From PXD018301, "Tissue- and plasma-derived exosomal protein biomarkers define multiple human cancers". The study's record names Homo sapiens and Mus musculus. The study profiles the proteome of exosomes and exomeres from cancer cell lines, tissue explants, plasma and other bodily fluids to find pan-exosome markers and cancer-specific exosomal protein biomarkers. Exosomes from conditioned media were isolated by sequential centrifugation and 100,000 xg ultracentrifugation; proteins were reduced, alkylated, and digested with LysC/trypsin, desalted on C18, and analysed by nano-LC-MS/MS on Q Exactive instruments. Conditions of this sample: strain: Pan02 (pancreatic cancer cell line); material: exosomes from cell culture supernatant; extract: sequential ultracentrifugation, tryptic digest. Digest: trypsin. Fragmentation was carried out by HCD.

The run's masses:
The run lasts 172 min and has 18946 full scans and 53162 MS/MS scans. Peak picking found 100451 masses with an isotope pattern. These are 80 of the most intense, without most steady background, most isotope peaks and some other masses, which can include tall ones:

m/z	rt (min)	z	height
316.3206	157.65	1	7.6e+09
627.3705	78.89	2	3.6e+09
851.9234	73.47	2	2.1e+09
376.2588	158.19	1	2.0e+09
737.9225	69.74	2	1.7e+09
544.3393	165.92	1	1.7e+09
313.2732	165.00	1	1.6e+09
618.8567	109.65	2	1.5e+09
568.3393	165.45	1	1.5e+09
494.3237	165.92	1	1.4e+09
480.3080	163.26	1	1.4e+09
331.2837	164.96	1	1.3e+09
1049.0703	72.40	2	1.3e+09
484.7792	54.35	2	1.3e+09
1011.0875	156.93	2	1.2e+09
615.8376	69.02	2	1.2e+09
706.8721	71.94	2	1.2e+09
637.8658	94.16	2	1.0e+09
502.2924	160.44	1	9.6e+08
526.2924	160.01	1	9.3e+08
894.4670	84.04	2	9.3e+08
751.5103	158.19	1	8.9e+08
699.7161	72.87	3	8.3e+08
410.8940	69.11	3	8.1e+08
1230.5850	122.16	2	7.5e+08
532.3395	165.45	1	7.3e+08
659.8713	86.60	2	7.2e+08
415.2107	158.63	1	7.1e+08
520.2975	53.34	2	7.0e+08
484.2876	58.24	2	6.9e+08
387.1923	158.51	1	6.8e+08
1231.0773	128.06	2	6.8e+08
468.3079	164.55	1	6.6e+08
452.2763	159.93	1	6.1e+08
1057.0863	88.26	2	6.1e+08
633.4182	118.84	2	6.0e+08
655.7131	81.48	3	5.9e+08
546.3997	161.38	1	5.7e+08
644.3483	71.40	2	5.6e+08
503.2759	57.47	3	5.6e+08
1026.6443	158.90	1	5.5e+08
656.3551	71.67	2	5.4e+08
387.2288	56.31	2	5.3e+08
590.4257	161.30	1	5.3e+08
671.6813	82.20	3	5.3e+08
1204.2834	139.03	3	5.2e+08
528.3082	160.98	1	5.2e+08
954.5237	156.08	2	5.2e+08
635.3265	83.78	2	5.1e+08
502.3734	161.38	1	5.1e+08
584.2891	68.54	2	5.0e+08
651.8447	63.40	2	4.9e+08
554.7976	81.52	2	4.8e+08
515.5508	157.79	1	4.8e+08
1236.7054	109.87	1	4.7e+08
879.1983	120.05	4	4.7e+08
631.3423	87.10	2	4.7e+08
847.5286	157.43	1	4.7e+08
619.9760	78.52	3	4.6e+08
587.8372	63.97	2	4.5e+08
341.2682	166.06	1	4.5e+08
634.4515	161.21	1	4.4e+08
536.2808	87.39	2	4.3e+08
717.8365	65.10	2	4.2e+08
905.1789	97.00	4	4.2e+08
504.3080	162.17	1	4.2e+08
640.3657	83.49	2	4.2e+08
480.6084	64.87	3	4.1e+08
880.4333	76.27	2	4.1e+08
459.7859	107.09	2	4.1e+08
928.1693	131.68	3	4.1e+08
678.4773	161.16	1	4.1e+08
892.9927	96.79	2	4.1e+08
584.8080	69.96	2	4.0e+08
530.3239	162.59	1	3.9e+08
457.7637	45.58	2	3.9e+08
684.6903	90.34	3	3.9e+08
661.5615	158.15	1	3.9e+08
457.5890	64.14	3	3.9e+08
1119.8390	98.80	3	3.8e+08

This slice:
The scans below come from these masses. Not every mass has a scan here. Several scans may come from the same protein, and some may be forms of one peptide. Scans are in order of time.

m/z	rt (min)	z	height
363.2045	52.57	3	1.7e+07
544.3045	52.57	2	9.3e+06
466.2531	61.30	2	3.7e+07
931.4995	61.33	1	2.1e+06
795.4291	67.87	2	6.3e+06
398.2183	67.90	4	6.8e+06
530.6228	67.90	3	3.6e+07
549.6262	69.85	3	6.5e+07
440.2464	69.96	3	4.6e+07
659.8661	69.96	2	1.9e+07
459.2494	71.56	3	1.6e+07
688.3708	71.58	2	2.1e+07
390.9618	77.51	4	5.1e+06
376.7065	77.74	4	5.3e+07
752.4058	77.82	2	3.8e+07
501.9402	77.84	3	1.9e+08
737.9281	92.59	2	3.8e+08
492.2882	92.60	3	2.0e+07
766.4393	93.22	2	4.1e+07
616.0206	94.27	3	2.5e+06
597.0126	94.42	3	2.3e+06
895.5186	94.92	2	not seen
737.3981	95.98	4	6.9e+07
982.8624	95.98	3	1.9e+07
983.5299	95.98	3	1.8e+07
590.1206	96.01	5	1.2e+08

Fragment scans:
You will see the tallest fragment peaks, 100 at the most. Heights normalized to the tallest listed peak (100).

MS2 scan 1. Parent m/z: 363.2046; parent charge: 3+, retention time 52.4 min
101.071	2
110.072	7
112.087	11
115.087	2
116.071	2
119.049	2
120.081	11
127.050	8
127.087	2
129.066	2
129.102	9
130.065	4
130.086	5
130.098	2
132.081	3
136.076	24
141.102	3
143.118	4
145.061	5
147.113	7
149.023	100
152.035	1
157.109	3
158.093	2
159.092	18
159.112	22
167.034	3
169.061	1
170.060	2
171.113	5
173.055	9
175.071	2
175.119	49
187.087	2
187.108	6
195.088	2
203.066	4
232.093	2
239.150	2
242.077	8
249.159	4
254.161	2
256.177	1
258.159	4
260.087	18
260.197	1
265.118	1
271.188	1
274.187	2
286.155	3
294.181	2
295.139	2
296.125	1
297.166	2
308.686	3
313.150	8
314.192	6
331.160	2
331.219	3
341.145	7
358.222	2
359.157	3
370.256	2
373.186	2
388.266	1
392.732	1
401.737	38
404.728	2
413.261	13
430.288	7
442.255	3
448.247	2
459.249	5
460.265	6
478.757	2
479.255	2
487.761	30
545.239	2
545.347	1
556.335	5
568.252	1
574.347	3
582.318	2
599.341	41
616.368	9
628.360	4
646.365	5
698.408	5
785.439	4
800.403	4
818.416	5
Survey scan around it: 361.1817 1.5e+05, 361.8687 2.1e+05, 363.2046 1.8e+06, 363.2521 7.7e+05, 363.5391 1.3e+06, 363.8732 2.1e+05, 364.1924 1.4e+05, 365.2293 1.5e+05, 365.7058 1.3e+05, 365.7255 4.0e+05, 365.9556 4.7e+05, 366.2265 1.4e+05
Assigned peaks:
| m/z | ion |
|---|---|
| 112.09 | imm R-NH3 |
| 143.12 | a2+ |
| 157.11 | y1-H2O+ |
| 158.09 | y1-NH3+ |
| 159.09 | imm W |
| 171.11 | b2+ |
| 175.12 | y1+ |
| 242.08 | int GDS-H2O |
| 260.09 | int GDS |
| 308.69 | y4++ |
| 314.19 | y2-NH3+ |
| 331.22 | y2+ |
| 358.22 | y5++ |
| 359.16 | int GDSV |
| 373.19 | int SVW |
| 392.73 | y6-H2O++ |
| 401.74 | y6++ |
| 413.26 | y3-NH3+ |
| 430.29 | y3+ |
| 442.26 | int WVR |
| 448.25 | b8-H2O++ |
| 459.25 | y7++ |
| 478.76 | y8-H2O++ |
| 487.76 | y8++ |
| 599.34 | y4-NH3+ |
| 616.37 | y4+ |
| 698.41 | y5-NH3+ |
| 785.44 | y6-NH3+ |
Proposed sequence: IGDSVWVRR
Conf.: 0.99
From: Gag-Pol polyprotein (A0A240FAT1)

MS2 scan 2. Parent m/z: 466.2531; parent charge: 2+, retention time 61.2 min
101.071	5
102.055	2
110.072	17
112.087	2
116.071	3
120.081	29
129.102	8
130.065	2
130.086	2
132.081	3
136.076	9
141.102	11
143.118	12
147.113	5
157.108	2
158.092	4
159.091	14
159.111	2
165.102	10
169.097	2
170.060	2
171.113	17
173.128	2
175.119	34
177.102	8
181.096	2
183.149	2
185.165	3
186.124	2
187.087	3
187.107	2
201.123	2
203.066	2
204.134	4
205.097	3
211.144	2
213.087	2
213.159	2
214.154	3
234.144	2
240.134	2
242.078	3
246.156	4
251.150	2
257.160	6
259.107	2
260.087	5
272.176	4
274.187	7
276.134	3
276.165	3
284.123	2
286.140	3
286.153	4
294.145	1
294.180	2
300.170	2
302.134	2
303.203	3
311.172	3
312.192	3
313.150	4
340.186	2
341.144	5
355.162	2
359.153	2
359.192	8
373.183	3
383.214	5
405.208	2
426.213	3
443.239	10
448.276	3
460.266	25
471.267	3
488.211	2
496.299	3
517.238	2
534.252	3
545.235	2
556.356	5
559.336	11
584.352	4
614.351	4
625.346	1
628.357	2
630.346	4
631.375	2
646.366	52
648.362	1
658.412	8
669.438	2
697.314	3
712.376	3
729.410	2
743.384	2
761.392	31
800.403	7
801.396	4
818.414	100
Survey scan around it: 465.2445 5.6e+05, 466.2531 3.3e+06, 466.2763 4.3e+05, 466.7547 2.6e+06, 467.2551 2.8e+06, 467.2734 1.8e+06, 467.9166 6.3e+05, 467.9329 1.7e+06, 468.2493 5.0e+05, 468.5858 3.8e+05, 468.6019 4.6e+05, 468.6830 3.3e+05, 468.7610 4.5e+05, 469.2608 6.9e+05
Compared with scan 1, this peptide measures about 156.10 Da lighter. Shared peaks include scan 1's b2+ and y1+. Moved by the same mass: scan 1's y3+ to 274.19 (y2+ here), y4+ to 460.27 (y3+ here).
Assigned peaks:
| m/z | ion |
|---|---|
| 112.09 | imm R-NH3 |
| 143.12 | a2+ |
| 157.11 | y1-H2O+ |
| 158.09 | y1-NH3+ |
| 159.09 | imm W |
| 159.11 | int SV-CO |
| 169.10 | int SV-H2O |
| 171.11 | b2+ |
| 175.12 | y1+ |
| 187.11 | int SV |
| 203.07 | int DS |
| 242.08 | int GDS-H2O |
| 257.16 | y2-NH3+ |
| 260.09 | int GDS |
| 274.19 | y2+ |
| 284.12 | int DSV-H2O |
| 286.14 | b3+ |
| 286.15 | int VW |
| 302.13 | int DSV |
| 355.16 | b4-H2O+ |
| 359.15 | int GDSV |
| 443.24 | y3-NH3+ |
| 460.27 | y3+ |
| 488.21 | int DSVW |
| 559.34 | y4+ |
| 628.36 | y5-H2O+ |
| 646.37 | y5+ |
| 743.38 | y6-H2O+ |
| 761.39 | y6+ |
| 800.40 | y7-H2O+ |
| 801.40 | y7-NH3+ |
| 818.41 | y7+ |
Proposed sequence: IGDSVWVR
Conf.: 0.99
From: Gag-Pol polyprotein (A0A240FAT1)

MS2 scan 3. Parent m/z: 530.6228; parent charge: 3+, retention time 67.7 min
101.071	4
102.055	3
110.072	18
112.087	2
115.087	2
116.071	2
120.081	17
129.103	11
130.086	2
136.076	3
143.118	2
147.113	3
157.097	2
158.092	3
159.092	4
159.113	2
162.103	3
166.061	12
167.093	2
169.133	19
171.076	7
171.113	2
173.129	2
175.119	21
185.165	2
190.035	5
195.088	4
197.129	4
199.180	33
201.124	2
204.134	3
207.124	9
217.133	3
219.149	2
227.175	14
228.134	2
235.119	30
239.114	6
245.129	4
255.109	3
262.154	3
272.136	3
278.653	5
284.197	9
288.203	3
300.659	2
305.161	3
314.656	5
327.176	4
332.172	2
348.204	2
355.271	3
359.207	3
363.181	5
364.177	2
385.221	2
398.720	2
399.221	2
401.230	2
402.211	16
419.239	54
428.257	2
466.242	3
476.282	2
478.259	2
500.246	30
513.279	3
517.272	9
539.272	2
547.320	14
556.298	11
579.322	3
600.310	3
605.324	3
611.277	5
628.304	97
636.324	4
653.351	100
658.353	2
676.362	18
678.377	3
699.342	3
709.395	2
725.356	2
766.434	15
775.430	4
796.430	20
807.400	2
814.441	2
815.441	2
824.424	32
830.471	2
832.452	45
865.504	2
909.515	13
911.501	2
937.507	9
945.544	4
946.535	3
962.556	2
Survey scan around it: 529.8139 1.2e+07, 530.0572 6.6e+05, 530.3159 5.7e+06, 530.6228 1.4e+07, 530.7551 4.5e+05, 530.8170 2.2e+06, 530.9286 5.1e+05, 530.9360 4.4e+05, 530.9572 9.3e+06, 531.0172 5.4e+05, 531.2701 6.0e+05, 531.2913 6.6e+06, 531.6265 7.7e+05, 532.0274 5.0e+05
Assigned peaks:
| m/z | ion |
|---|---|
| 101.07 | imm Q |
| 110.07 | imm H |
| 112.09 | imm R-NH3 |
| 120.08 | imm F |
| 158.09 | y1-NH3+ |
| 169.13 | int PV-CO |
| 175.12 | y1+ |
| 197.13 | int PV |
| 207.12 | int PH-CO |
| 217.13 | int PF-CO |
| 235.12 | int PH |
| 245.13 | int PF |
| 255.11 | b2-NH3+ |
| 272.14 | b2+ |
| 278.65 | y4++ |
| 305.16 | y2-NH3+ |
| 314.66 | b5++ |
| 327.18 | y5++ |
| 332.17 | int PHP |
| 348.20 | int IPH |
| 363.18 | b6++ |
| 385.22 | b3+ |
| 401.23 | y3-H2O+ |
| 402.21 | y3-NH3+ |
| 419.24 | y3+ |
| 500.25 | b4+ |
| 513.28 | int RLDQ |
| 539.27 | y4-NH3+ |
| 556.30 | y4+ |
| 600.31 | a5+ |
| 611.28 | b5-NH3+ |
| 628.30 | b5+ |
| 636.32 | y5-NH3+ |
| 653.35 | y5+ |
| 725.36 | b6+ |
| 766.43 | y6+ |
| 796.43 | a7+ |
| 807.40 | b7-NH3+ |
| 824.42 | b7+ |
| 865.50 | y7+ |
| 909.52 | a8+ |
| 937.51 | b8+ |
| 962.56 | y8+ |
Proposed sequence: DRLDQPVIPHPFR
Conf.: 0.99
From: Gag-Pol polyprotein (A0A240FAT1)

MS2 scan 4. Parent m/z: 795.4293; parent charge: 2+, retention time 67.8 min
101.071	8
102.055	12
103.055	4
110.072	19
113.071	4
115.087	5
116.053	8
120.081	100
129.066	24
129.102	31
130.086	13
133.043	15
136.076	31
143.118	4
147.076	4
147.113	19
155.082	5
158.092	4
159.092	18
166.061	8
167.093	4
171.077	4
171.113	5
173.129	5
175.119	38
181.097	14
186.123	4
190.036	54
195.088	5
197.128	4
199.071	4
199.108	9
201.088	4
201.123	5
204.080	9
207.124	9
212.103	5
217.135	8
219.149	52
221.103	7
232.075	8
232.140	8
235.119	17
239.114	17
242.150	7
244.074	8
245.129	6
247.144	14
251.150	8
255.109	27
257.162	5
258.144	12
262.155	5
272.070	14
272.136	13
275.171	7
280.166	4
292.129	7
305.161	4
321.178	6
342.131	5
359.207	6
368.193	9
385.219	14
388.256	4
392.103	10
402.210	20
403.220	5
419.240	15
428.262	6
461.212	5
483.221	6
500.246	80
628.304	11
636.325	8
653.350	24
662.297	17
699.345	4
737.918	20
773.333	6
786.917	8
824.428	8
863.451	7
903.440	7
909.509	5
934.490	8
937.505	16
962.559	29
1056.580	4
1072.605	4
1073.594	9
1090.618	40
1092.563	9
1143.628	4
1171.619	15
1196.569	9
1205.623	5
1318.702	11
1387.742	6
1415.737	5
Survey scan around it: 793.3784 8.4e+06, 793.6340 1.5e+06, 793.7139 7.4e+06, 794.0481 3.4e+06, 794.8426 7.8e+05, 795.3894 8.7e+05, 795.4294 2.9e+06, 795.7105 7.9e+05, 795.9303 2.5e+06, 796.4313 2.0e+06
The same neutral mass as scan 3, in a different charge state and at about the same time. Recurring here: scan 3's b4+, b5+, b7+, b8+, y1+, y3+, y5+ and y8+.
Assigned peaks:
| m/z | ion |
|---|---|
| 101.07 | imm Q |
| 110.07 | imm H |
| 120.08 | imm F |
| 158.09 | y1-NH3+ |
| 175.12 | y1+ |
| 197.13 | int PV |
| 207.12 | int PH-CO |
| 217.14 | int PF-CO |
| 235.12 | int PH |
| 245.13 | int PF |
| 255.11 | b2-NH3+ |
| 272.14 | b2+ |
| 305.16 | y2-NH3+ |
| 368.19 | b3-NH3+ |
| 385.22 | b3+ |
| 402.21 | y3-NH3+ |
| 419.24 | y3+ |
| 483.22 | b4-NH3+ |
| 500.25 | b4+ |
| 628.30 | b5+ |
| 636.33 | y5-NH3+ |
| 653.35 | y5+ |
| 737.92 | y12++ |
| 786.92 | p-NH3++ |
| 824.43 | b7+ |
| 909.51 | a8+ |
| 937.51 | b8+ |
| 962.56 | y8+ |
| 1073.59 | y9-NH3+ |
| 1090.62 | y9+ |
| 1143.63 | a10+ |
| 1171.62 | b10+ |
| 1387.74 | a12+ |
| 1415.74 | b12+ |
Proposed sequence: DRLDQPVIPHPFR
Conf.: 0.99
From: Gag-Pol polyprotein (A0A240FAT1)

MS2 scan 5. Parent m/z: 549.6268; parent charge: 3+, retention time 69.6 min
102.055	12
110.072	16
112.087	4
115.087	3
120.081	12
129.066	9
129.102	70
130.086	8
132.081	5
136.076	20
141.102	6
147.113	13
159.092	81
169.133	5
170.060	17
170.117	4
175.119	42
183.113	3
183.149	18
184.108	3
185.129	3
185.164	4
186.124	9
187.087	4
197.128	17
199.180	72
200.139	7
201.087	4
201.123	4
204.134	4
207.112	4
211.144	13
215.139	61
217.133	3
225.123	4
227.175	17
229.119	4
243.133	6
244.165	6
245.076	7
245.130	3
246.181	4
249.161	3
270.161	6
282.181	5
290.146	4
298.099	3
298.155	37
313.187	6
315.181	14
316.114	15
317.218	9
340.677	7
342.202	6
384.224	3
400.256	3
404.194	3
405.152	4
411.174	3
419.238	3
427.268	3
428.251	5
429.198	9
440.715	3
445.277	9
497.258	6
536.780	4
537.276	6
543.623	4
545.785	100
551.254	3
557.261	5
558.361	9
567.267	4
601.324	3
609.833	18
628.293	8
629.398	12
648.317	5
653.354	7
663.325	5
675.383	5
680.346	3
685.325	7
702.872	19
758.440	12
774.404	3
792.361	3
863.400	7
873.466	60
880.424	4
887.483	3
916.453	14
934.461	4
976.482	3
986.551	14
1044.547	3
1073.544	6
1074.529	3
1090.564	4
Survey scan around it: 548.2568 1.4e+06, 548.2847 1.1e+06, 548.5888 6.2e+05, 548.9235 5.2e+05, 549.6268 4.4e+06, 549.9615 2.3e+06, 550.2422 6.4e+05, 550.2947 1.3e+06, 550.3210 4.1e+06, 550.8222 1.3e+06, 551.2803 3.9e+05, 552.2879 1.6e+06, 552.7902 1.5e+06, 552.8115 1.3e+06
Assigned peaks:
| m/z | ion |
|---|---|
| 102.06 | a1+ |
| 112.09 | imm R-NH3 |
| 136.08 | imm Y |
| 159.09 | imm W |
| 175.12 | y1+ |
| 215.14 | a2+ |
| 225.12 | b2-H2O+ |
| 243.13 | b2+ |
| 282.18 | int PLA |
| 290.15 | y2+ |
| 340.68 | y5++ |
| 384.22 | b6++ |
| 440.72 | y7++ |
| 497.26 | y8++ |
| 536.78 | y9-H2O++ |
| 537.28 | y9-NH3++ |
| 543.62 | p-H2O+++ |
| 545.79 | y9++ |
| 609.83 | y10++ |
| 663.33 | y5-NH3+ |
| 680.35 | y5+ |
| 702.87 | y11++ |
| 792.36 | y6-NH3+ |
| 863.40 | y7-NH3+ |
| 880.42 | y7+ |
| 976.48 | y8-NH3+ |
| 1073.54 | y9-NH3+ |
| 1090.56 | y9+ |
Proposed sequence: EIWKPLAEAYRDR
Conf.: 0.99
From: Gag-Pol polyprotein (A0A240FAT1)

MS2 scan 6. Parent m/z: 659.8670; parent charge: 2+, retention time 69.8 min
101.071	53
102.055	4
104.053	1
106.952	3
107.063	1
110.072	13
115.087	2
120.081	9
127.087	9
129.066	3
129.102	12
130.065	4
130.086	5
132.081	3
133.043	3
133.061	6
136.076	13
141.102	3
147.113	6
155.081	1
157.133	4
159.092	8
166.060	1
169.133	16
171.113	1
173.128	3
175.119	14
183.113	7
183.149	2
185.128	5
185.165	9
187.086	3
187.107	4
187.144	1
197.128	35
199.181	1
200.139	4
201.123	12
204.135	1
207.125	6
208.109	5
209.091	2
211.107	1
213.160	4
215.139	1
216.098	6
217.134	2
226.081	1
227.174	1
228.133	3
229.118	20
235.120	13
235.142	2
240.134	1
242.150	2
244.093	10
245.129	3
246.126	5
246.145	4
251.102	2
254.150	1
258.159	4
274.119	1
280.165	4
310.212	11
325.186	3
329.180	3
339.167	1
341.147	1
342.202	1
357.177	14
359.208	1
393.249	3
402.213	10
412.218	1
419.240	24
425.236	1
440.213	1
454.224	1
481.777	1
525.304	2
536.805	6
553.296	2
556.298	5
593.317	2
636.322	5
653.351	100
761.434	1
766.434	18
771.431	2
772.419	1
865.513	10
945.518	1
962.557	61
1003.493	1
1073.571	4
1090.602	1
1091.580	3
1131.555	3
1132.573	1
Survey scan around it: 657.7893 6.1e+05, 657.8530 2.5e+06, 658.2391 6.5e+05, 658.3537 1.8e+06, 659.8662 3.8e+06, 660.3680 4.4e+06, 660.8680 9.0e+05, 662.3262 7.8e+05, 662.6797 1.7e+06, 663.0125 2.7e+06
Against scan 4, the neutral mass is about 271.12 Da lighter. Shared peaks include scan 4's y1+, y3+, y5+ and y8+. Shifted by that mass: that scan's b4+ to 229.12 (b2+ here), b5+ to 357.18 (b3+ here), b7+ to 553.30 (b5+ here).
Assigned peaks:
| m/z | ion |
|---|---|
| 101.07 | imm Q |
| 110.07 | imm H |
| 120.08 | imm F |
| 169.13 | int PV-CO |
| 175.12 | y1+ |
| 185.17 | int VI-CO |
| 197.13 | int PV |
| 201.12 | a2+ |
| 207.13 | int PH-CO |
| 211.11 | b2-H2O+ |
| 213.16 | int VI |
| 216.10 | int DQ-CO |
| 217.13 | int PF-CO |
| 229.12 | b2+ |
| 235.12 | int PH |
| 244.09 | int DQ |
| 245.13 | int PF |
| 310.21 | int PVI |
| 325.19 | int QPV |
| 329.18 | a3+ |
| 339.17 | b3-H2O+ |
| 341.15 | int DQP |
| 357.18 | b3+ |
| 402.21 | y3-NH3+ |
| 419.24 | y3+ |
| 440.21 | int DQPV |
| 454.22 | b4+ |
| 481.78 | y8++ |
| 525.30 | a5+ |
| 553.30 | b5+ |
| 556.30 | y4+ |
| 636.32 | y5-NH3+ |
| 653.35 | y5+ |
| 766.43 | y6+ |
| 962.56 | y8+ |
Proposed sequence: LDQPVIPHPFR
Conf.: 0.99
From: Gag-Pol polyprotein (A0A240FAT1)

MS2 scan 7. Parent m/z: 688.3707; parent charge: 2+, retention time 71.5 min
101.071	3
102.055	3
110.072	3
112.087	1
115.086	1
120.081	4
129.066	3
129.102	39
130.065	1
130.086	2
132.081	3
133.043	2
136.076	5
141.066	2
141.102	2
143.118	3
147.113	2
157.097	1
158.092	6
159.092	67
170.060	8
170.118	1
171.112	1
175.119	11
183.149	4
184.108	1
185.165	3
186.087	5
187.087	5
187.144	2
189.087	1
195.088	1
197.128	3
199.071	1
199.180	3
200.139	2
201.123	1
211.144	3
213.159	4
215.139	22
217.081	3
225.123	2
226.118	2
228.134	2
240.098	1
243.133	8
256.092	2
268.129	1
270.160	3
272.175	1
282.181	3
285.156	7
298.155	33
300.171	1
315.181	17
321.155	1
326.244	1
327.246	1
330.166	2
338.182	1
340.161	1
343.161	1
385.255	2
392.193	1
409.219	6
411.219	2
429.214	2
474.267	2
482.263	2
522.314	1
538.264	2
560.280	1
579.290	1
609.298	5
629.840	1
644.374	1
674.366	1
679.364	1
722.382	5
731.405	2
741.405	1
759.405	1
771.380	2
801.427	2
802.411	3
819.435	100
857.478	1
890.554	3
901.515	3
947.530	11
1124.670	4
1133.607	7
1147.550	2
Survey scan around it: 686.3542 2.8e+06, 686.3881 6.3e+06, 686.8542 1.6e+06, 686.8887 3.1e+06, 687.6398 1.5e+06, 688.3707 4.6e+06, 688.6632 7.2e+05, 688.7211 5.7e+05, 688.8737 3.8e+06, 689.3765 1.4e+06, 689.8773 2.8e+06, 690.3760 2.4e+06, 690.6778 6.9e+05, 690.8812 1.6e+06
Relative to scan 5, this peptide measures about 271.13 Da lighter. Shared peaks include scan 5's b2+ and y1+. Shifted by that mass, divided by the ion's charge: that scan's y5+ to 409.22 (y3+ here), y7+ to 609.30 (y5+ here), y9+ to 819.44 (y7+ here), y10++ to 474.27 (y8++ here).
Assigned peaks:
| m/z | ion |
|---|---|
| 102.06 | a1+ |
| 112.09 | imm R-NH3 |
| 136.08 | imm Y |
| 158.09 | y1-NH3+ |
| 159.09 | imm W |
| 175.12 | y1+ |
| 183.15 | int PL-CO |
| 211.14 | int PL |
| 215.14 | a2+ |
| 225.12 | b2-H2O+ |
| 243.13 | b2+ |
| 272.18 | int IW-CO |
| 282.18 | int PLA |
| 300.17 | int IW |
| 315.18 | int WK |
| 321.16 | y2-NH3+ |
| 338.18 | y2+ |
| 392.19 | y3-NH3+ |
| 409.22 | y3+ |
| 429.21 | b3+ |
| 474.27 | y8++ |
| 482.26 | int PLAEA |
| 538.26 | y4+ |
| 609.30 | y5+ |
| 679.36 | p-H2O++ |
| 722.38 | y6+ |
| 801.43 | y7-H2O+ |
| 802.41 | y7-NH3+ |
| 819.44 | y7+ |
| 947.53 | y8+ |
| 1133.61 | y9+ |
Proposed sequence: EIWKPLAEAYR
Conf.: 0.99
From: Gag-Pol polyprotein (A0A240FAT1)

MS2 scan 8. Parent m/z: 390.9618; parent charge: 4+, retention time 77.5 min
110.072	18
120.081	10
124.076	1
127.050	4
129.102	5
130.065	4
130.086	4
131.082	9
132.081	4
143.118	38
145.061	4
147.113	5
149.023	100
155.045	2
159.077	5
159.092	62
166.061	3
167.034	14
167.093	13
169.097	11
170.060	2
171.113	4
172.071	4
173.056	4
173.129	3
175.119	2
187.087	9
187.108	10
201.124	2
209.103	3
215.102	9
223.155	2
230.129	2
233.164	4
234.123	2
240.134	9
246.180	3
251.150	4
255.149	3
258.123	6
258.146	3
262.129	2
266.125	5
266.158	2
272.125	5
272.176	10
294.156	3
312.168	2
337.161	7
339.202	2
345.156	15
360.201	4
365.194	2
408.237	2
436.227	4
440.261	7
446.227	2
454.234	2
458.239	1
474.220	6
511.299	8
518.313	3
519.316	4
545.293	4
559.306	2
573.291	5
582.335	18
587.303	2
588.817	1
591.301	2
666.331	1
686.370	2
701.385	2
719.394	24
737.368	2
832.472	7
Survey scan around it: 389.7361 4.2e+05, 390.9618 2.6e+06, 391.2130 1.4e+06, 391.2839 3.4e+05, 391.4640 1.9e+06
Assigned peaks:
| m/z | ion |
|---|---|
| 110.07 | imm H |
| 129.10 | y1-H2O+ |
| 130.09 | y1-NH3+ |
| 147.11 | y1+ |
| 159.09 | imm W |
| 187.11 | a2+ |
| 215.10 | b2+ |
| 240.13 | int GIS-H2O |
| 246.18 | y2+ |
| 258.15 | int GIS |
| 272.13 | b3+ |
| 337.16 | int AAH[Carbamidomethyl] |
| 345.16 | int SAW |
| 360.20 | y6++ |
| 365.19 | int AH[Carbamidomethyl]V |
| 436.23 | int AAH[Carbamidomethyl]V |
| 440.26 | y3+ |
| 458.24 | int ISAW |
| 474.22 | int HAAH[Carbamidomethyl] |
| 511.30 | y4+ |
| 582.34 | y5+ |
| 588.82 | y10++ |
| 719.39 | y6+ |
| 832.47 | y7+ |
Proposed sequence: VDGISAWIHAAH[Carbamidomethyl]VK
Conf.: 0.90
From: Gag-Pol polyprotein (A0A240FAT1)

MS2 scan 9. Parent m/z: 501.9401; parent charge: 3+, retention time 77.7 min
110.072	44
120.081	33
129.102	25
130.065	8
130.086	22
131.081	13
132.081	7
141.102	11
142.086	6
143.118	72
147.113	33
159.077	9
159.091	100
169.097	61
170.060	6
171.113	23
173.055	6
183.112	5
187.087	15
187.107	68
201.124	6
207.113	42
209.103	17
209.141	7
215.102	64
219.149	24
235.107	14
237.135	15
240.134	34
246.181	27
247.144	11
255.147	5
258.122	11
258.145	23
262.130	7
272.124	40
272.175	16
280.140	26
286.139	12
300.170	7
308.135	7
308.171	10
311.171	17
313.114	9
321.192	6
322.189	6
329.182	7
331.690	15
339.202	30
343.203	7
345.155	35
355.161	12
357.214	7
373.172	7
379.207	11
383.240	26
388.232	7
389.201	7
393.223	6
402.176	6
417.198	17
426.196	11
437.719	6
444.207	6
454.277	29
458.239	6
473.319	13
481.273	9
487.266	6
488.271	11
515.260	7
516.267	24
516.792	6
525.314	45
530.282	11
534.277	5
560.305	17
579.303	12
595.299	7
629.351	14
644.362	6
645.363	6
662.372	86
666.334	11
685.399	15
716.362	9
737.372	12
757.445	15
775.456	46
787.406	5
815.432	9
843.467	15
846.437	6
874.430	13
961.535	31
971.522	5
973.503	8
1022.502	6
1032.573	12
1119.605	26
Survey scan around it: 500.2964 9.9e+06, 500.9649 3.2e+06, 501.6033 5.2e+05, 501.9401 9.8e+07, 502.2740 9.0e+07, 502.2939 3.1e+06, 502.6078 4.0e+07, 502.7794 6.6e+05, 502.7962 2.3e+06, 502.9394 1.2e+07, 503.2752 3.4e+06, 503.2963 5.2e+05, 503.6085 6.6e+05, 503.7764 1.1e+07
Against scan 8, this peptide measures about 57.02 Da lighter. Shared peaks include that scan's b2+, b3+, y1+ and y2+. Shifted by that mass, divided by the ion's charge: scan 8's y3+ to 383.24, y4+ to 454.28, y5+ to 525.31, y6+ to 662.37, y6++ to 331.69.
Assigned peaks:
| m/z | ion |
|---|---|
| 110.07 | imm H |
| 129.10 | y1-H2O+ |
| 130.09 | y1-NH3+ |
| 131.08 | int SA-CO |
| 143.12 | int GI-CO |
| 147.11 | y1+ |
| 159.08 | int SA |
| 159.09 | imm W |
| 171.11 | int GI |
| 173.06 | int DG |
| 183.11 | int IS-H2O |
| 187.11 | a2+ |
| 201.12 | int IS |
| 209.10 | int HA |
| 209.14 | int HV-CO |
| 215.10 | b2+ |
| 237.14 | int HV |
| 240.13 | int GIS-H2O |
| 246.18 | y2+ |
| 258.12 | int AW |
| 258.15 | int GIS |
| 272.12 | b3+ |
| 272.18 | int WI-CO |
| 280.14 | int HAA |
| 286.14 | int DGI |
| 300.17 | int WI |
| 308.17 | int AHV |
| 322.19 | int IHA |
| 329.18 | int GISA |
| 331.69 | y6++ |
| 345.16 | int SAW |
| 373.17 | int DGIS |
| 379.21 | int AAHV |
| 383.24 | y3+ |
| 388.23 | y7++ |
| 393.22 | int IHAA |
| 417.20 | int HAAH |
| 454.28 | y4+ |
| 458.24 | int ISAW |
| 481.27 | y8++ |
| 516.79 | y9++ |
| 525.31 | y5+ |
| 560.31 | y10++ |
| 645.36 | y12++ |
| 662.37 | y6+ |
| 775.46 | y7+ |
| 961.54 | y8+ |
| 1032.57 | y9+ |
| 1119.61 | y10+ |
Proposed sequence: VDGISAWIHAAHVK
Conf.: 0.99
From: Gag-Pol polyprotein (A0A240FAT1)

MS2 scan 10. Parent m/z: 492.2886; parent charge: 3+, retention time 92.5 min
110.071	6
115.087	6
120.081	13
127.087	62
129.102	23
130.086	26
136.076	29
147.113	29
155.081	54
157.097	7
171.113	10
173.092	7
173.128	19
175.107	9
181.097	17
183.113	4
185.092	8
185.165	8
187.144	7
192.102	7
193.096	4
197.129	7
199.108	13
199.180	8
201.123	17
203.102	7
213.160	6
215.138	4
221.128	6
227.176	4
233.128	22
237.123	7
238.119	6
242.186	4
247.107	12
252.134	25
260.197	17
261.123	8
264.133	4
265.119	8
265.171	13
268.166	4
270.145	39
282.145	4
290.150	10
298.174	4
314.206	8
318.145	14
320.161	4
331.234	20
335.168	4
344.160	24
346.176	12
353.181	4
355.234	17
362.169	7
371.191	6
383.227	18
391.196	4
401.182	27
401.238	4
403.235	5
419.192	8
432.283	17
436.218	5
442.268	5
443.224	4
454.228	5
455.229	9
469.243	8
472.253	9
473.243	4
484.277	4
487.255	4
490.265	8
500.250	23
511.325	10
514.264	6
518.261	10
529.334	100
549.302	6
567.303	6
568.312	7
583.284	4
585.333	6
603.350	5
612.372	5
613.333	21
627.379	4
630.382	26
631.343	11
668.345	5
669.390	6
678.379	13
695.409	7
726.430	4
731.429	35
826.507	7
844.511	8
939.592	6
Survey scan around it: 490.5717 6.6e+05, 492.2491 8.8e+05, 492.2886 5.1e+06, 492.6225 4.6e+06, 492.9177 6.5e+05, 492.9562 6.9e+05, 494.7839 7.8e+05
Assigned peaks:
| m/z | ion |
|---|---|
| 127.09 | a2+ |
| 129.10 | y1-H2O+ |
| 130.09 | y1-NH3+ |
| 136.08 | imm Y |
| 147.11 | y1+ |
| 155.08 | b2+ |
| 171.11 | int TP-CO |
| 173.09 | int TA |
| 173.13 | int TV-CO |
| 175.11 | int TT-CO |
| 181.10 | int TP-H2O |
| 183.11 | int TV-H2O |
| 185.09 | int TT-H2O |
| 185.17 | int VL-CO |
| 187.14 | int LT-CO |
| 197.13 | int LT-H2O |
| 199.11 | int TP |
| 199.18 | int LL-CO |
| 201.12 | int TV |
| 203.10 | int TT |
| 213.16 | int VL |
| 215.14 | int LT |
| 227.18 | int LL |
| 233.13 | int PY-CO |
| 237.12 | int YT-CO |
| 242.19 | y2-H2O+ |
| 247.11 | int YT-H2O |
| 252.13 | int PTA-H2O |
| 260.20 | y2+ |
| 261.12 | int PY |
| 265.12 | int YT |
| 265.17 | y5++ |
| 270.15 | int PTA |
| 290.15 | a3+ |
| 314.21 | y3-NH3+ |
| 318.15 | b3+ |
| 331.23 | y3+ |
| 344.16 | int PYT-H2O |
| 362.17 | int PYT |
| 371.19 | int TPTA |
| 383.23 | int PTAL |
| 391.20 | a4+ |
| 401.18 | b4-H2O+ |
| 419.19 | b4+ |
| 432.28 | y4+ |
| 490.27 | a5+ |
| 500.25 | b5-H2O+ |
| 511.33 | y5-H2O+ |
| 518.26 | b5+ |
| 529.33 | y5+ |
| 603.35 | a6+ |
| 612.37 | y6-H2O+ |
| 613.33 | b6-H2O+ |
| 630.38 | y6+ |
| 631.34 | b6+ |
| 731.43 | y7+ |
| 826.51 | y8-H2O+ |
| 844.51 | y8+ |
| 939.59 | y9-H2O+ |
Proposed sequence: GPYTVLLTTPTALK
Conf.: 0.99
From: Gag-Pol polyprotein (A0A240FAT1)

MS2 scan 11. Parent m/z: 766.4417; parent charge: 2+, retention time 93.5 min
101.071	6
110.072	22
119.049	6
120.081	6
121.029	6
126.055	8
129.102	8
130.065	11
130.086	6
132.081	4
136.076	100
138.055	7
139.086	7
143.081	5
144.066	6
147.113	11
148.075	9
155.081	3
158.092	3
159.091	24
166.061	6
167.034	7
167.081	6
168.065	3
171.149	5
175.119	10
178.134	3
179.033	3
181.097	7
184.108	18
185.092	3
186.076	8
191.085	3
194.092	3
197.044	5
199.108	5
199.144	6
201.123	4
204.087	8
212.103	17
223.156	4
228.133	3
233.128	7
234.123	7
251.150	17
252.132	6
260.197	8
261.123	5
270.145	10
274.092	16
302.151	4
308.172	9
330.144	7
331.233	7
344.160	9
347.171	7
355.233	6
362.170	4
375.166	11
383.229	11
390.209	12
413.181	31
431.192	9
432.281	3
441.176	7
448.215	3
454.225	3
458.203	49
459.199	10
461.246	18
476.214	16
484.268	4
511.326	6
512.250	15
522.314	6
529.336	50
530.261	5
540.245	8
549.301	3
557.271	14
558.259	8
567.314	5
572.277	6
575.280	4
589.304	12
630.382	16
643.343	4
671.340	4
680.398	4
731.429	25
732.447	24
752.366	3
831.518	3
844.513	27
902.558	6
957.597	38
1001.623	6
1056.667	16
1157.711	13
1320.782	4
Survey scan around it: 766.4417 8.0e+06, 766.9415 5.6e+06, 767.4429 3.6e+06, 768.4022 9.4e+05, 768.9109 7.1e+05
Relative to scan 10, the neutral mass is about 57.02 Da heavier. The peaks in common include scan 10's y1+, y2+, y3+, y4+, y5+, y6+, y7+ and y8+. Moved by the same mass: scan 10's b2+ to 212.10, b3+ to 375.17, b4+ to 476.21, b5+ to 575.28.
Assigned peaks:
| m/z | ion |
|---|---|
| 129.10 | y1-H2O+ |
| 130.09 | y1-NH3+ |
| 136.08 | imm Y |
| 147.11 | y1+ |
| 181.10 | int TP-H2O |
| 184.11 | a2+ |
| 194.09 | b2-H2O+ |
| 199.11 | int TP |
| 201.12 | int TV |
| 212.10 | b2+ |
| 233.13 | int PY-CO |
| 252.13 | int PTA-H2O |
| 260.20 | y2+ |
| 261.12 | int PY |
| 270.15 | int PTA |
| 331.23 | y3+ |
| 344.16 | int PYT-H2O |
| 347.17 | a3+ |
| 362.17 | int PYT |
| 375.17 | b3+ |
| 383.23 | int PTAL |
| 432.28 | y4+ |
| 448.22 | a4+ |
| 458.20 | b4-H2O+ |
| 476.21 | b4+ |
| 511.33 | y5-H2O+ |
| 529.34 | y5+ |
| 557.27 | b5-H2O+ |
| 575.28 | b5+ |
| 630.38 | y6+ |
| 731.43 | y7+ |
| 844.51 | y8+ |
| 957.60 | y9+ |
| 1056.67 | y10+ |
| 1157.71 | y11+ |
| 1320.78 | y12+ |
Proposed sequence: [Carbamidomethyl]-GPYTVLLTTPTALK
Conf.: 0.70
Alternatives: something unlisted [0.30]
From: Gag-Pol polyprotein (A0A240FAT1), if the peptide is right

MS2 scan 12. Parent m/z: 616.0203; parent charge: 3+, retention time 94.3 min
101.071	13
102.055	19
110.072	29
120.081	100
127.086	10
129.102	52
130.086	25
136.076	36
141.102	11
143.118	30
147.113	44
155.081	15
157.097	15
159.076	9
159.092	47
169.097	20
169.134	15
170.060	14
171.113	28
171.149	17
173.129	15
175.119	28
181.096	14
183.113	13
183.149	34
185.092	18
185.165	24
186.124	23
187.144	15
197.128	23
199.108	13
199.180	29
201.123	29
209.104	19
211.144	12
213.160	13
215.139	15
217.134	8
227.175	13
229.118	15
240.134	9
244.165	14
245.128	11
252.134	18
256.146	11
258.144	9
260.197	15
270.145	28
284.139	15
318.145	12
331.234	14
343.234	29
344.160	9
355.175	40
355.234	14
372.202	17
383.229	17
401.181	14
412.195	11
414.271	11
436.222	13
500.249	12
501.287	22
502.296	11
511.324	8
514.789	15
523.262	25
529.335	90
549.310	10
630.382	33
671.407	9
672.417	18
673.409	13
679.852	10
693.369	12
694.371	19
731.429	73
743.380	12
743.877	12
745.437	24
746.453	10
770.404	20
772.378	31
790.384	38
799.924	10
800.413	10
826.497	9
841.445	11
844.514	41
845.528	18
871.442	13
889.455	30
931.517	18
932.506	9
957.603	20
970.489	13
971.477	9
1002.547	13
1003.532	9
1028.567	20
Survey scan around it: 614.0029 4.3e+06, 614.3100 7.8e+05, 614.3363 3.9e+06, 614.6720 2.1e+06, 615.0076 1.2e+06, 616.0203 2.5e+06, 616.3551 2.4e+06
Assigned peaks:
| m/z | ion |
|---|---|
| 129.10 | y1-H2O+ |
| 130.09 | y1-NH3+ |
| 136.08 | imm Y |
| 147.11 | y1+ |
| 159.09 | imm W |
| 252.13 | int PTA-H2O |
| 260.20 | y2+ |
| 270.15 | int PTA |
| 318.15 | int GPY |
| 331.23 | y3+ |
| 355.18 | b2-NH3+ |
| 372.20 | b2+ |
| 383.23 | int PTAL |
| 412.20 | b3-NH3+ |
| 414.27 | y4-H2O+ |
| 436.22 | b7-H2O++ |
| 511.32 | y5-H2O+ |
| 529.34 | y5+ |
| 549.31 | b9-H2O++ |
| 630.38 | y6+ |
| 731.43 | y7+ |
| 772.38 | b6-H2O+ |
| 790.38 | b6+ |
| 826.50 | y8-H2O+ |
| 844.51 | y8+ |
| 871.44 | b7-H2O+ |
| 889.46 | b7+ |
| 957.60 | y9+ |
| 1002.55 | b8+ |
Proposed sequence: [Carbamidomethyl]-WKGPYTVLLTTPTALK
Conf.: 0.40
Alternatives: WK[Carbamidomethyl]GPYTVLLTTPTALK [0.30]; something unlisted [0.30]
The doubt is over which residue is modified.
From: Gag-Pol polyprotein (A0A240FAT1), if the peptide is right

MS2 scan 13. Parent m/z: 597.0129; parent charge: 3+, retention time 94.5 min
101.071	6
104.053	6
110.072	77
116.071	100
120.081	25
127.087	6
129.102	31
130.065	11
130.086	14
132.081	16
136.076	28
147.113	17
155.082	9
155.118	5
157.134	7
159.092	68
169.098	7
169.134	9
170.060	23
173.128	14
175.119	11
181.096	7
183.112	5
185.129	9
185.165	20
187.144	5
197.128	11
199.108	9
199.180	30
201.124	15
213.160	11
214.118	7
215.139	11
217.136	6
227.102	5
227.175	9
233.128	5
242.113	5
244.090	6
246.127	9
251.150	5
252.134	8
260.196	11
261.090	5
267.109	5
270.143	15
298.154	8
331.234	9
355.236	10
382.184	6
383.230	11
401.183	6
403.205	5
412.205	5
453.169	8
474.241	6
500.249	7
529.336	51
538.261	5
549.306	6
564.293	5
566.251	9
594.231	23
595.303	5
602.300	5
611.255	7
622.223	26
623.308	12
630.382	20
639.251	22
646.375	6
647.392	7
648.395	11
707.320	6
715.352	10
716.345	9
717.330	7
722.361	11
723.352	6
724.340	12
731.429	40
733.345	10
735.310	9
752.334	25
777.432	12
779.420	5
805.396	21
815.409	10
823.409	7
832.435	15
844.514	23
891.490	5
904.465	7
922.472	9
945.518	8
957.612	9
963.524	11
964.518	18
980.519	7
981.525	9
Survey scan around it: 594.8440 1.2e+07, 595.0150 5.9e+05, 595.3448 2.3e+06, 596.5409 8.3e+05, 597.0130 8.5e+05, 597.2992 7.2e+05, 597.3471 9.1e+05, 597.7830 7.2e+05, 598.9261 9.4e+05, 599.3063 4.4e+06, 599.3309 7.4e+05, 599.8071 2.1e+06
Relative to scan 10, the neutral mass is about 314.17 Da heavier. Recurring here: scan 10's y1+, y2+, y3+, y5+, y6+, y7+ and y8+. Moved by the same mass: that scan's b5+ to 832.44 (b7+ here), b6+ to 945.52 (b8+ here).
Assigned peaks:
| m/z | ion |
|---|---|
| 129.10 | y1-H2O+ |
| 130.09 | y1-NH3+ |
| 136.08 | imm Y |
| 147.11 | y1+ |
| 159.09 | imm W |
| 252.13 | int PTA-H2O |
| 260.20 | y2+ |
| 270.14 | int PTA |
| 298.15 | b2-NH3+ |
| 331.23 | y3+ |
| 383.23 | int PTAL |
| 529.34 | y5+ |
| 630.38 | y6+ |
| 715.35 | b6-H2O+ |
| 716.35 | b6-NH3+ |
| 731.43 | y7+ |
| 815.41 | b7-NH3+ |
| 832.44 | b7+ |
| 844.51 | y8+ |
| 945.52 | b8+ |
Proposed sequence: WKGPYTVLLTTPTALK
Conf.: 0.99
From: Gag-Pol polyprotein (A0A240FAT1)

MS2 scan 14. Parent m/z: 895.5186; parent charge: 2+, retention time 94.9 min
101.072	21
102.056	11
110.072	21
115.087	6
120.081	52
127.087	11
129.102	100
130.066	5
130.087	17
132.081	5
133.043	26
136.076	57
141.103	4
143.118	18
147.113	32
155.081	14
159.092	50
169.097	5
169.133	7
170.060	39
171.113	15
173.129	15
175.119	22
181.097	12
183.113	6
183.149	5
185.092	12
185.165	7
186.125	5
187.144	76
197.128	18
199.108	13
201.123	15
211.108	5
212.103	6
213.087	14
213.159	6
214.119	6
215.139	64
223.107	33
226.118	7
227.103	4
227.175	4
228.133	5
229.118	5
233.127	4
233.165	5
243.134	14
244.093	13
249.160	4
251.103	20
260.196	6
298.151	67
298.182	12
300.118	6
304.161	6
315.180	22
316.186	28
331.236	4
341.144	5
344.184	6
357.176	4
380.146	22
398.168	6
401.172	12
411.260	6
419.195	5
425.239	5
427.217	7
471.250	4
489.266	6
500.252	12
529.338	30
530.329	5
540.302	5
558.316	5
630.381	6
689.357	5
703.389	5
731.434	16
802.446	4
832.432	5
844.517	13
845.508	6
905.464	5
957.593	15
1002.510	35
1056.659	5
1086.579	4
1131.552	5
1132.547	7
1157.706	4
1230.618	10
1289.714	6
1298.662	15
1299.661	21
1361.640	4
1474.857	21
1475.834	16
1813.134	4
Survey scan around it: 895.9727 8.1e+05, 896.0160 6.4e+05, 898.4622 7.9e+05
Assigned peaks:
| m/z | ion |
|---|---|
| 129.10 | y1-H2O+ |
| 130.09 | y1-NH3+ |
| 136.08 | imm Y |
| 147.11 | y1+ |
| 159.09 | imm W |
| 260.20 | y2+ |
| 298.15 | b2-NH3+ |
| 315.18 | b2+ |
| 316.19 | int LTT |
| 331.24 | y3+ |
| 419.20 | int GPYT |
| 529.34 | y5+ |
| 630.38 | y6+ |
| 731.43 | y7+ |
| 832.43 | b7+ |
| 844.52 | y8+ |
| 957.59 | y9+ |
| 1056.66 | y10+ |
| 1157.71 | y11+ |
| 1474.86 | y14+ |
Proposed sequence: WKGPYTVLLTTPTALK via the M+1 peak
Conf.: 0.99
From: Gag-Pol polyprotein (A0A240FAT1)

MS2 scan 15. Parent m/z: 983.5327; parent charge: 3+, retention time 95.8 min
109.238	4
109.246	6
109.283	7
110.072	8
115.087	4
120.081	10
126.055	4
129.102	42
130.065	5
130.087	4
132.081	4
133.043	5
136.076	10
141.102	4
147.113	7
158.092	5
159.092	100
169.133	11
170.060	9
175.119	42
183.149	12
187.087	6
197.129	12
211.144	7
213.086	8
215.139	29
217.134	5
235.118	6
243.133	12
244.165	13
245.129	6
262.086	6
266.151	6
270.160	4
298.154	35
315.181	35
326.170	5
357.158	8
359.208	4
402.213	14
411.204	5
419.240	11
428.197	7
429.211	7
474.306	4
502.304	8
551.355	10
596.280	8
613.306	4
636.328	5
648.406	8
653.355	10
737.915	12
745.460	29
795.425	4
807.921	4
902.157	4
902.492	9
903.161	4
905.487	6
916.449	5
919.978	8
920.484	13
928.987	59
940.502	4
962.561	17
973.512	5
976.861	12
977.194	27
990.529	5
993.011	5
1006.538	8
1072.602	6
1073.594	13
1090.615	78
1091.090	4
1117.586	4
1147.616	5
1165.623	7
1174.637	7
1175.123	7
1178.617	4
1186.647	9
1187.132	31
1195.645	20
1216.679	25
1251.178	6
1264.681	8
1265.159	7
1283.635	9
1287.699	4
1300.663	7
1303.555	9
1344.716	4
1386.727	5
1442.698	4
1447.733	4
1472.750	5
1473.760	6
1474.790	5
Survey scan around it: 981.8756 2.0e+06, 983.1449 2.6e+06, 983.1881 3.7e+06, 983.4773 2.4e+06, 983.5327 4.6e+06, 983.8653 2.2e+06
Assigned peaks:
| m/z | ion |
|---|---|
| 110.07 | imm H |
| 120.08 | imm F |
| 136.08 | imm Y |
| 158.09 | y1-NH3+ |
| 159.09 | imm W |
| 169.13 | int PV-CO |
| 175.12 | y1+ |
| 183.15 | int PL-CO |
| 197.13 | int PV |
| 211.14 | int PL |
| 215.14 | a2+ |
| 217.13 | int PF-CO |
| 235.12 | int PH |
| 243.13 | b2+ |
| 245.13 | int PF |
| 315.18 | int WK |
| 402.21 | y3-NH3+ |
| 411.20 | b3-H2O+ |
| 419.24 | y3+ |
| 429.21 | b3+ |
| 636.33 | y5-NH3+ |
| 653.36 | y5+ |
| 737.92 | y12++ |
| 795.43 | y13++ |
| 902.16 | y22+++ |
| 902.49 | y22+++ isotope |
| 919.98 | b15-H2O++ |
| 920.48 | b15-NH3++ |
| 928.99 | b15++ |
| 962.56 | y8+ |
| 976.86 | p-H2O+++ |
| 977.19 | p-NH3+++ |
| 990.53 | y16++ |
| 993.01 | b16++ |
| 1073.59 | y9-NH3+ |
| 1090.62 | y9+ |
| 1091.09 | b18++ |
| 1147.62 | b19++ |
| 1186.65 | y20-H2O++ |
| 1187.13 | b20-H2O++ |
| 1195.65 | y20++ |
| 1251.18 | y21-NH3++ |
| 1264.68 | b21++ |
| 1386.73 | b23++ |
| 1472.75 | b12+ |
| 1473.76 | b12+ isotope |
Proposed sequence: EIWKPLAEAYRDRLDQPVIPHPFR via the M+2 peak
Conf.: 0.99
From: Gag-Pol polyprotein (A0A240FAT1)

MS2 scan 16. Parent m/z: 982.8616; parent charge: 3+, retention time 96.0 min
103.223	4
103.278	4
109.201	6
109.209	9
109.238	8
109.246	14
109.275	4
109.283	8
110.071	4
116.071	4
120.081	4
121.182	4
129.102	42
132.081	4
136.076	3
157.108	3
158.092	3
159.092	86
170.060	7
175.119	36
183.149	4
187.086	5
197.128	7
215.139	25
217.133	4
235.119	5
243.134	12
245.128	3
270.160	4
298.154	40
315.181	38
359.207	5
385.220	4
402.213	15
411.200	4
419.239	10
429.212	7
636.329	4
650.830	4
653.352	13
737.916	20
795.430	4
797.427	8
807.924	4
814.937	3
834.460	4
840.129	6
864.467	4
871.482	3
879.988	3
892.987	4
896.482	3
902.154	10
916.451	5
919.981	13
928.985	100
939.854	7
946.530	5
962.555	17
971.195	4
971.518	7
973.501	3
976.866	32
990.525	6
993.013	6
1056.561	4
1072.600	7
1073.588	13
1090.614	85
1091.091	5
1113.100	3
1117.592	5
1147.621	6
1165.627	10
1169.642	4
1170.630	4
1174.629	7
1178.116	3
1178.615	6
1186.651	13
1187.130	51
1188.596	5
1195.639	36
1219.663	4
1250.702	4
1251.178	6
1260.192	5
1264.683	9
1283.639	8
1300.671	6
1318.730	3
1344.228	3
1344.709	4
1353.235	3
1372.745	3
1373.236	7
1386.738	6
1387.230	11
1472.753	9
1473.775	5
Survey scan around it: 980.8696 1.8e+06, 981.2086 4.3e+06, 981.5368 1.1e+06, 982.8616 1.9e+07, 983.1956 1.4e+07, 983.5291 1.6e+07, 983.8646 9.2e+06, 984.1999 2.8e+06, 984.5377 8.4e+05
Against scan 5, this peptide measures about 1299.70 Da heavier. Shared peaks include scan 5's b2+ and y1+. Moved by the same mass, divided by the ion's charge: that scan's y5++ to 990.53 (y16++ here), y9++ to 1195.64 (y20++ here).
Assigned peaks:
| m/z | ion |
|---|---|
| 110.07 | imm H |
| 120.08 | imm F |
| 136.08 | imm Y |
| 157.11 | y1-H2O+ |
| 158.09 | y1-NH3+ |
| 159.09 | imm W |
| 175.12 | y1+ |
| 197.13 | int PV |
| 215.14 | a2+ |
| 217.13 | int PF-CO |
| 235.12 | int PH |
| 243.13 | b2+ |
| 245.13 | int PF |
| 315.18 | int WK |
| 385.22 | int DRL |
| 402.21 | y3-NH3+ |
| 411.20 | b3-H2O+ |
| 419.24 | y3+ |
| 429.21 | b3+ |
| 636.33 | y5-NH3+ |
| 653.35 | y5+ |
| 737.92 | y12++ |
| 795.43 | y13++ |
| 814.94 | b13++ |
| 840.13 | y21+++ |
| 864.47 | y14-H2O++ |
| 871.48 | b14++ |
| 902.15 | y22+++ |
| 919.98 | b15-H2O++ |
| 928.99 | b15++ |
| 939.85 | y23+++ |
| 962.56 | y8+ |
| 976.87 | p-H2O+++ |
| 990.53 | y16++ |
| 993.01 | b16++ |
| 1073.59 | y9-NH3+ |
| 1090.61 | y9+ |
| 1147.62 | b19++ |
| 1187.13 | b20-H2O++ |
| 1195.64 | y20++ |
| 1251.18 | y21-NH3++ |
| 1264.68 | b21++ |
| 1318.73 | y11+ |
| 1386.74 | b23++ |
| 1387.23 | b23++ isotope |
| 1472.75 | b12+ |
Proposed sequence: EIWKPLAEAYRDRLDQPVIPHPFR
Conf.: 0.99
From: Gag-Pol polyprotein (A0A240FAT1)

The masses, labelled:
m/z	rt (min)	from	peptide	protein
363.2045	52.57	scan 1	IGDSVWVRR	Gag-Pol polyprotein (A0A240FAT1)
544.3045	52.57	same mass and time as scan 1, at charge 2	IGDSVWVRR	Gag-Pol polyprotein (A0A240FAT1)
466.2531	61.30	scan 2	IGDSVWVR	Gag-Pol polyprotein (A0A240FAT1)
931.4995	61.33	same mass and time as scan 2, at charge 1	IGDSVWVR	Gag-Pol polyprotein (A0A240FAT1)
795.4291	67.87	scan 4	DRLDQPVIPHPFR	Gag-Pol polyprotein (A0A240FAT1)
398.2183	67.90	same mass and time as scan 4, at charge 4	DRLDQPVIPHPFR	Gag-Pol polyprotein (A0A240FAT1)
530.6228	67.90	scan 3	DRLDQPVIPHPFR	Gag-Pol polyprotein (A0A240FAT1)
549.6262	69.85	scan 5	EIWKPLAEAYRDR	Gag-Pol polyprotein (A0A240FAT1)
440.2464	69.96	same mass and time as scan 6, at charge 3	LDQPVIPHPFR	Gag-Pol polyprotein (A0A240FAT1)
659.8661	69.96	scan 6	LDQPVIPHPFR	Gag-Pol polyprotein (A0A240FAT1)
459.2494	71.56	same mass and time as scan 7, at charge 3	EIWKPLAEAYR	Gag-Pol polyprotein (A0A240FAT1)
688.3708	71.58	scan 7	EIWKPLAEAYR	Gag-Pol polyprotein (A0A240FAT1)
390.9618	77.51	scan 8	VDGISAWIHAAH[Carbamidomethyl]VK	Gag-Pol polyprotein (A0A240FAT1)
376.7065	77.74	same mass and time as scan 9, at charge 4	VDGISAWIHAAHVK	Gag-Pol polyprotein (A0A240FAT1)
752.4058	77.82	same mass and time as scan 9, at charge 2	VDGISAWIHAAHVK	Gag-Pol polyprotein (A0A240FAT1)
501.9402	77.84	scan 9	VDGISAWIHAAHVK	Gag-Pol polyprotein (A0A240FAT1)
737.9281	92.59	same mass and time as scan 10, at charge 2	GPYTVLLTTPTALK	Gag-Pol polyprotein (A0A240FAT1)
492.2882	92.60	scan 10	GPYTVLLTTPTALK	Gag-Pol polyprotein (A0A240FAT1)
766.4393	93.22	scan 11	[Carbamidomethyl]-GPYTVLLTTPTALK (uncertain)	Gag-Pol polyprotein (A0A240FAT1), if the peptide is right
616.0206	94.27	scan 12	[Carbamidomethyl]-WKGPYTVLLTTPTALK (only a guess)	Gag-Pol polyprotein (A0A240FAT1), if the peptide is right
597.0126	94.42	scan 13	WKGPYTVLLTTPTALK	Gag-Pol polyprotein (A0A240FAT1)
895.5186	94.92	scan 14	WKGPYTVLLTTPTALK via the M+1 peak	Gag-Pol polyprotein (A0A240FAT1)
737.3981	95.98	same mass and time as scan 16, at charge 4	EIWKPLAEAYRDRLDQPVIPHPFR	Gag-Pol polyprotein (A0A240FAT1)
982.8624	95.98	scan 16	EIWKPLAEAYRDRLDQPVIPHPFR	Gag-Pol polyprotein (A0A240FAT1)
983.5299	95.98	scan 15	EIWKPLAEAYRDRLDQPVIPHPFR via the M+2 peak	Gag-Pol polyprotein (A0A240FAT1)
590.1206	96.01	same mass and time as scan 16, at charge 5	EIWKPLAEAYRDRLDQPVIPHPFR	Gag-Pol polyprotein (A0A240FAT1)

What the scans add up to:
- Scans 1, 2, 3, 4, 5, 6, 7, 8, 9, 10, 13, 14, 15 and 16: 10 peptides of Gag-Pol polyprotein (A0A240FAT1). These scans cover residues 1634-1666 and 1676-1705 of its 1734 residues. Scans 11 and 12 may belong here too.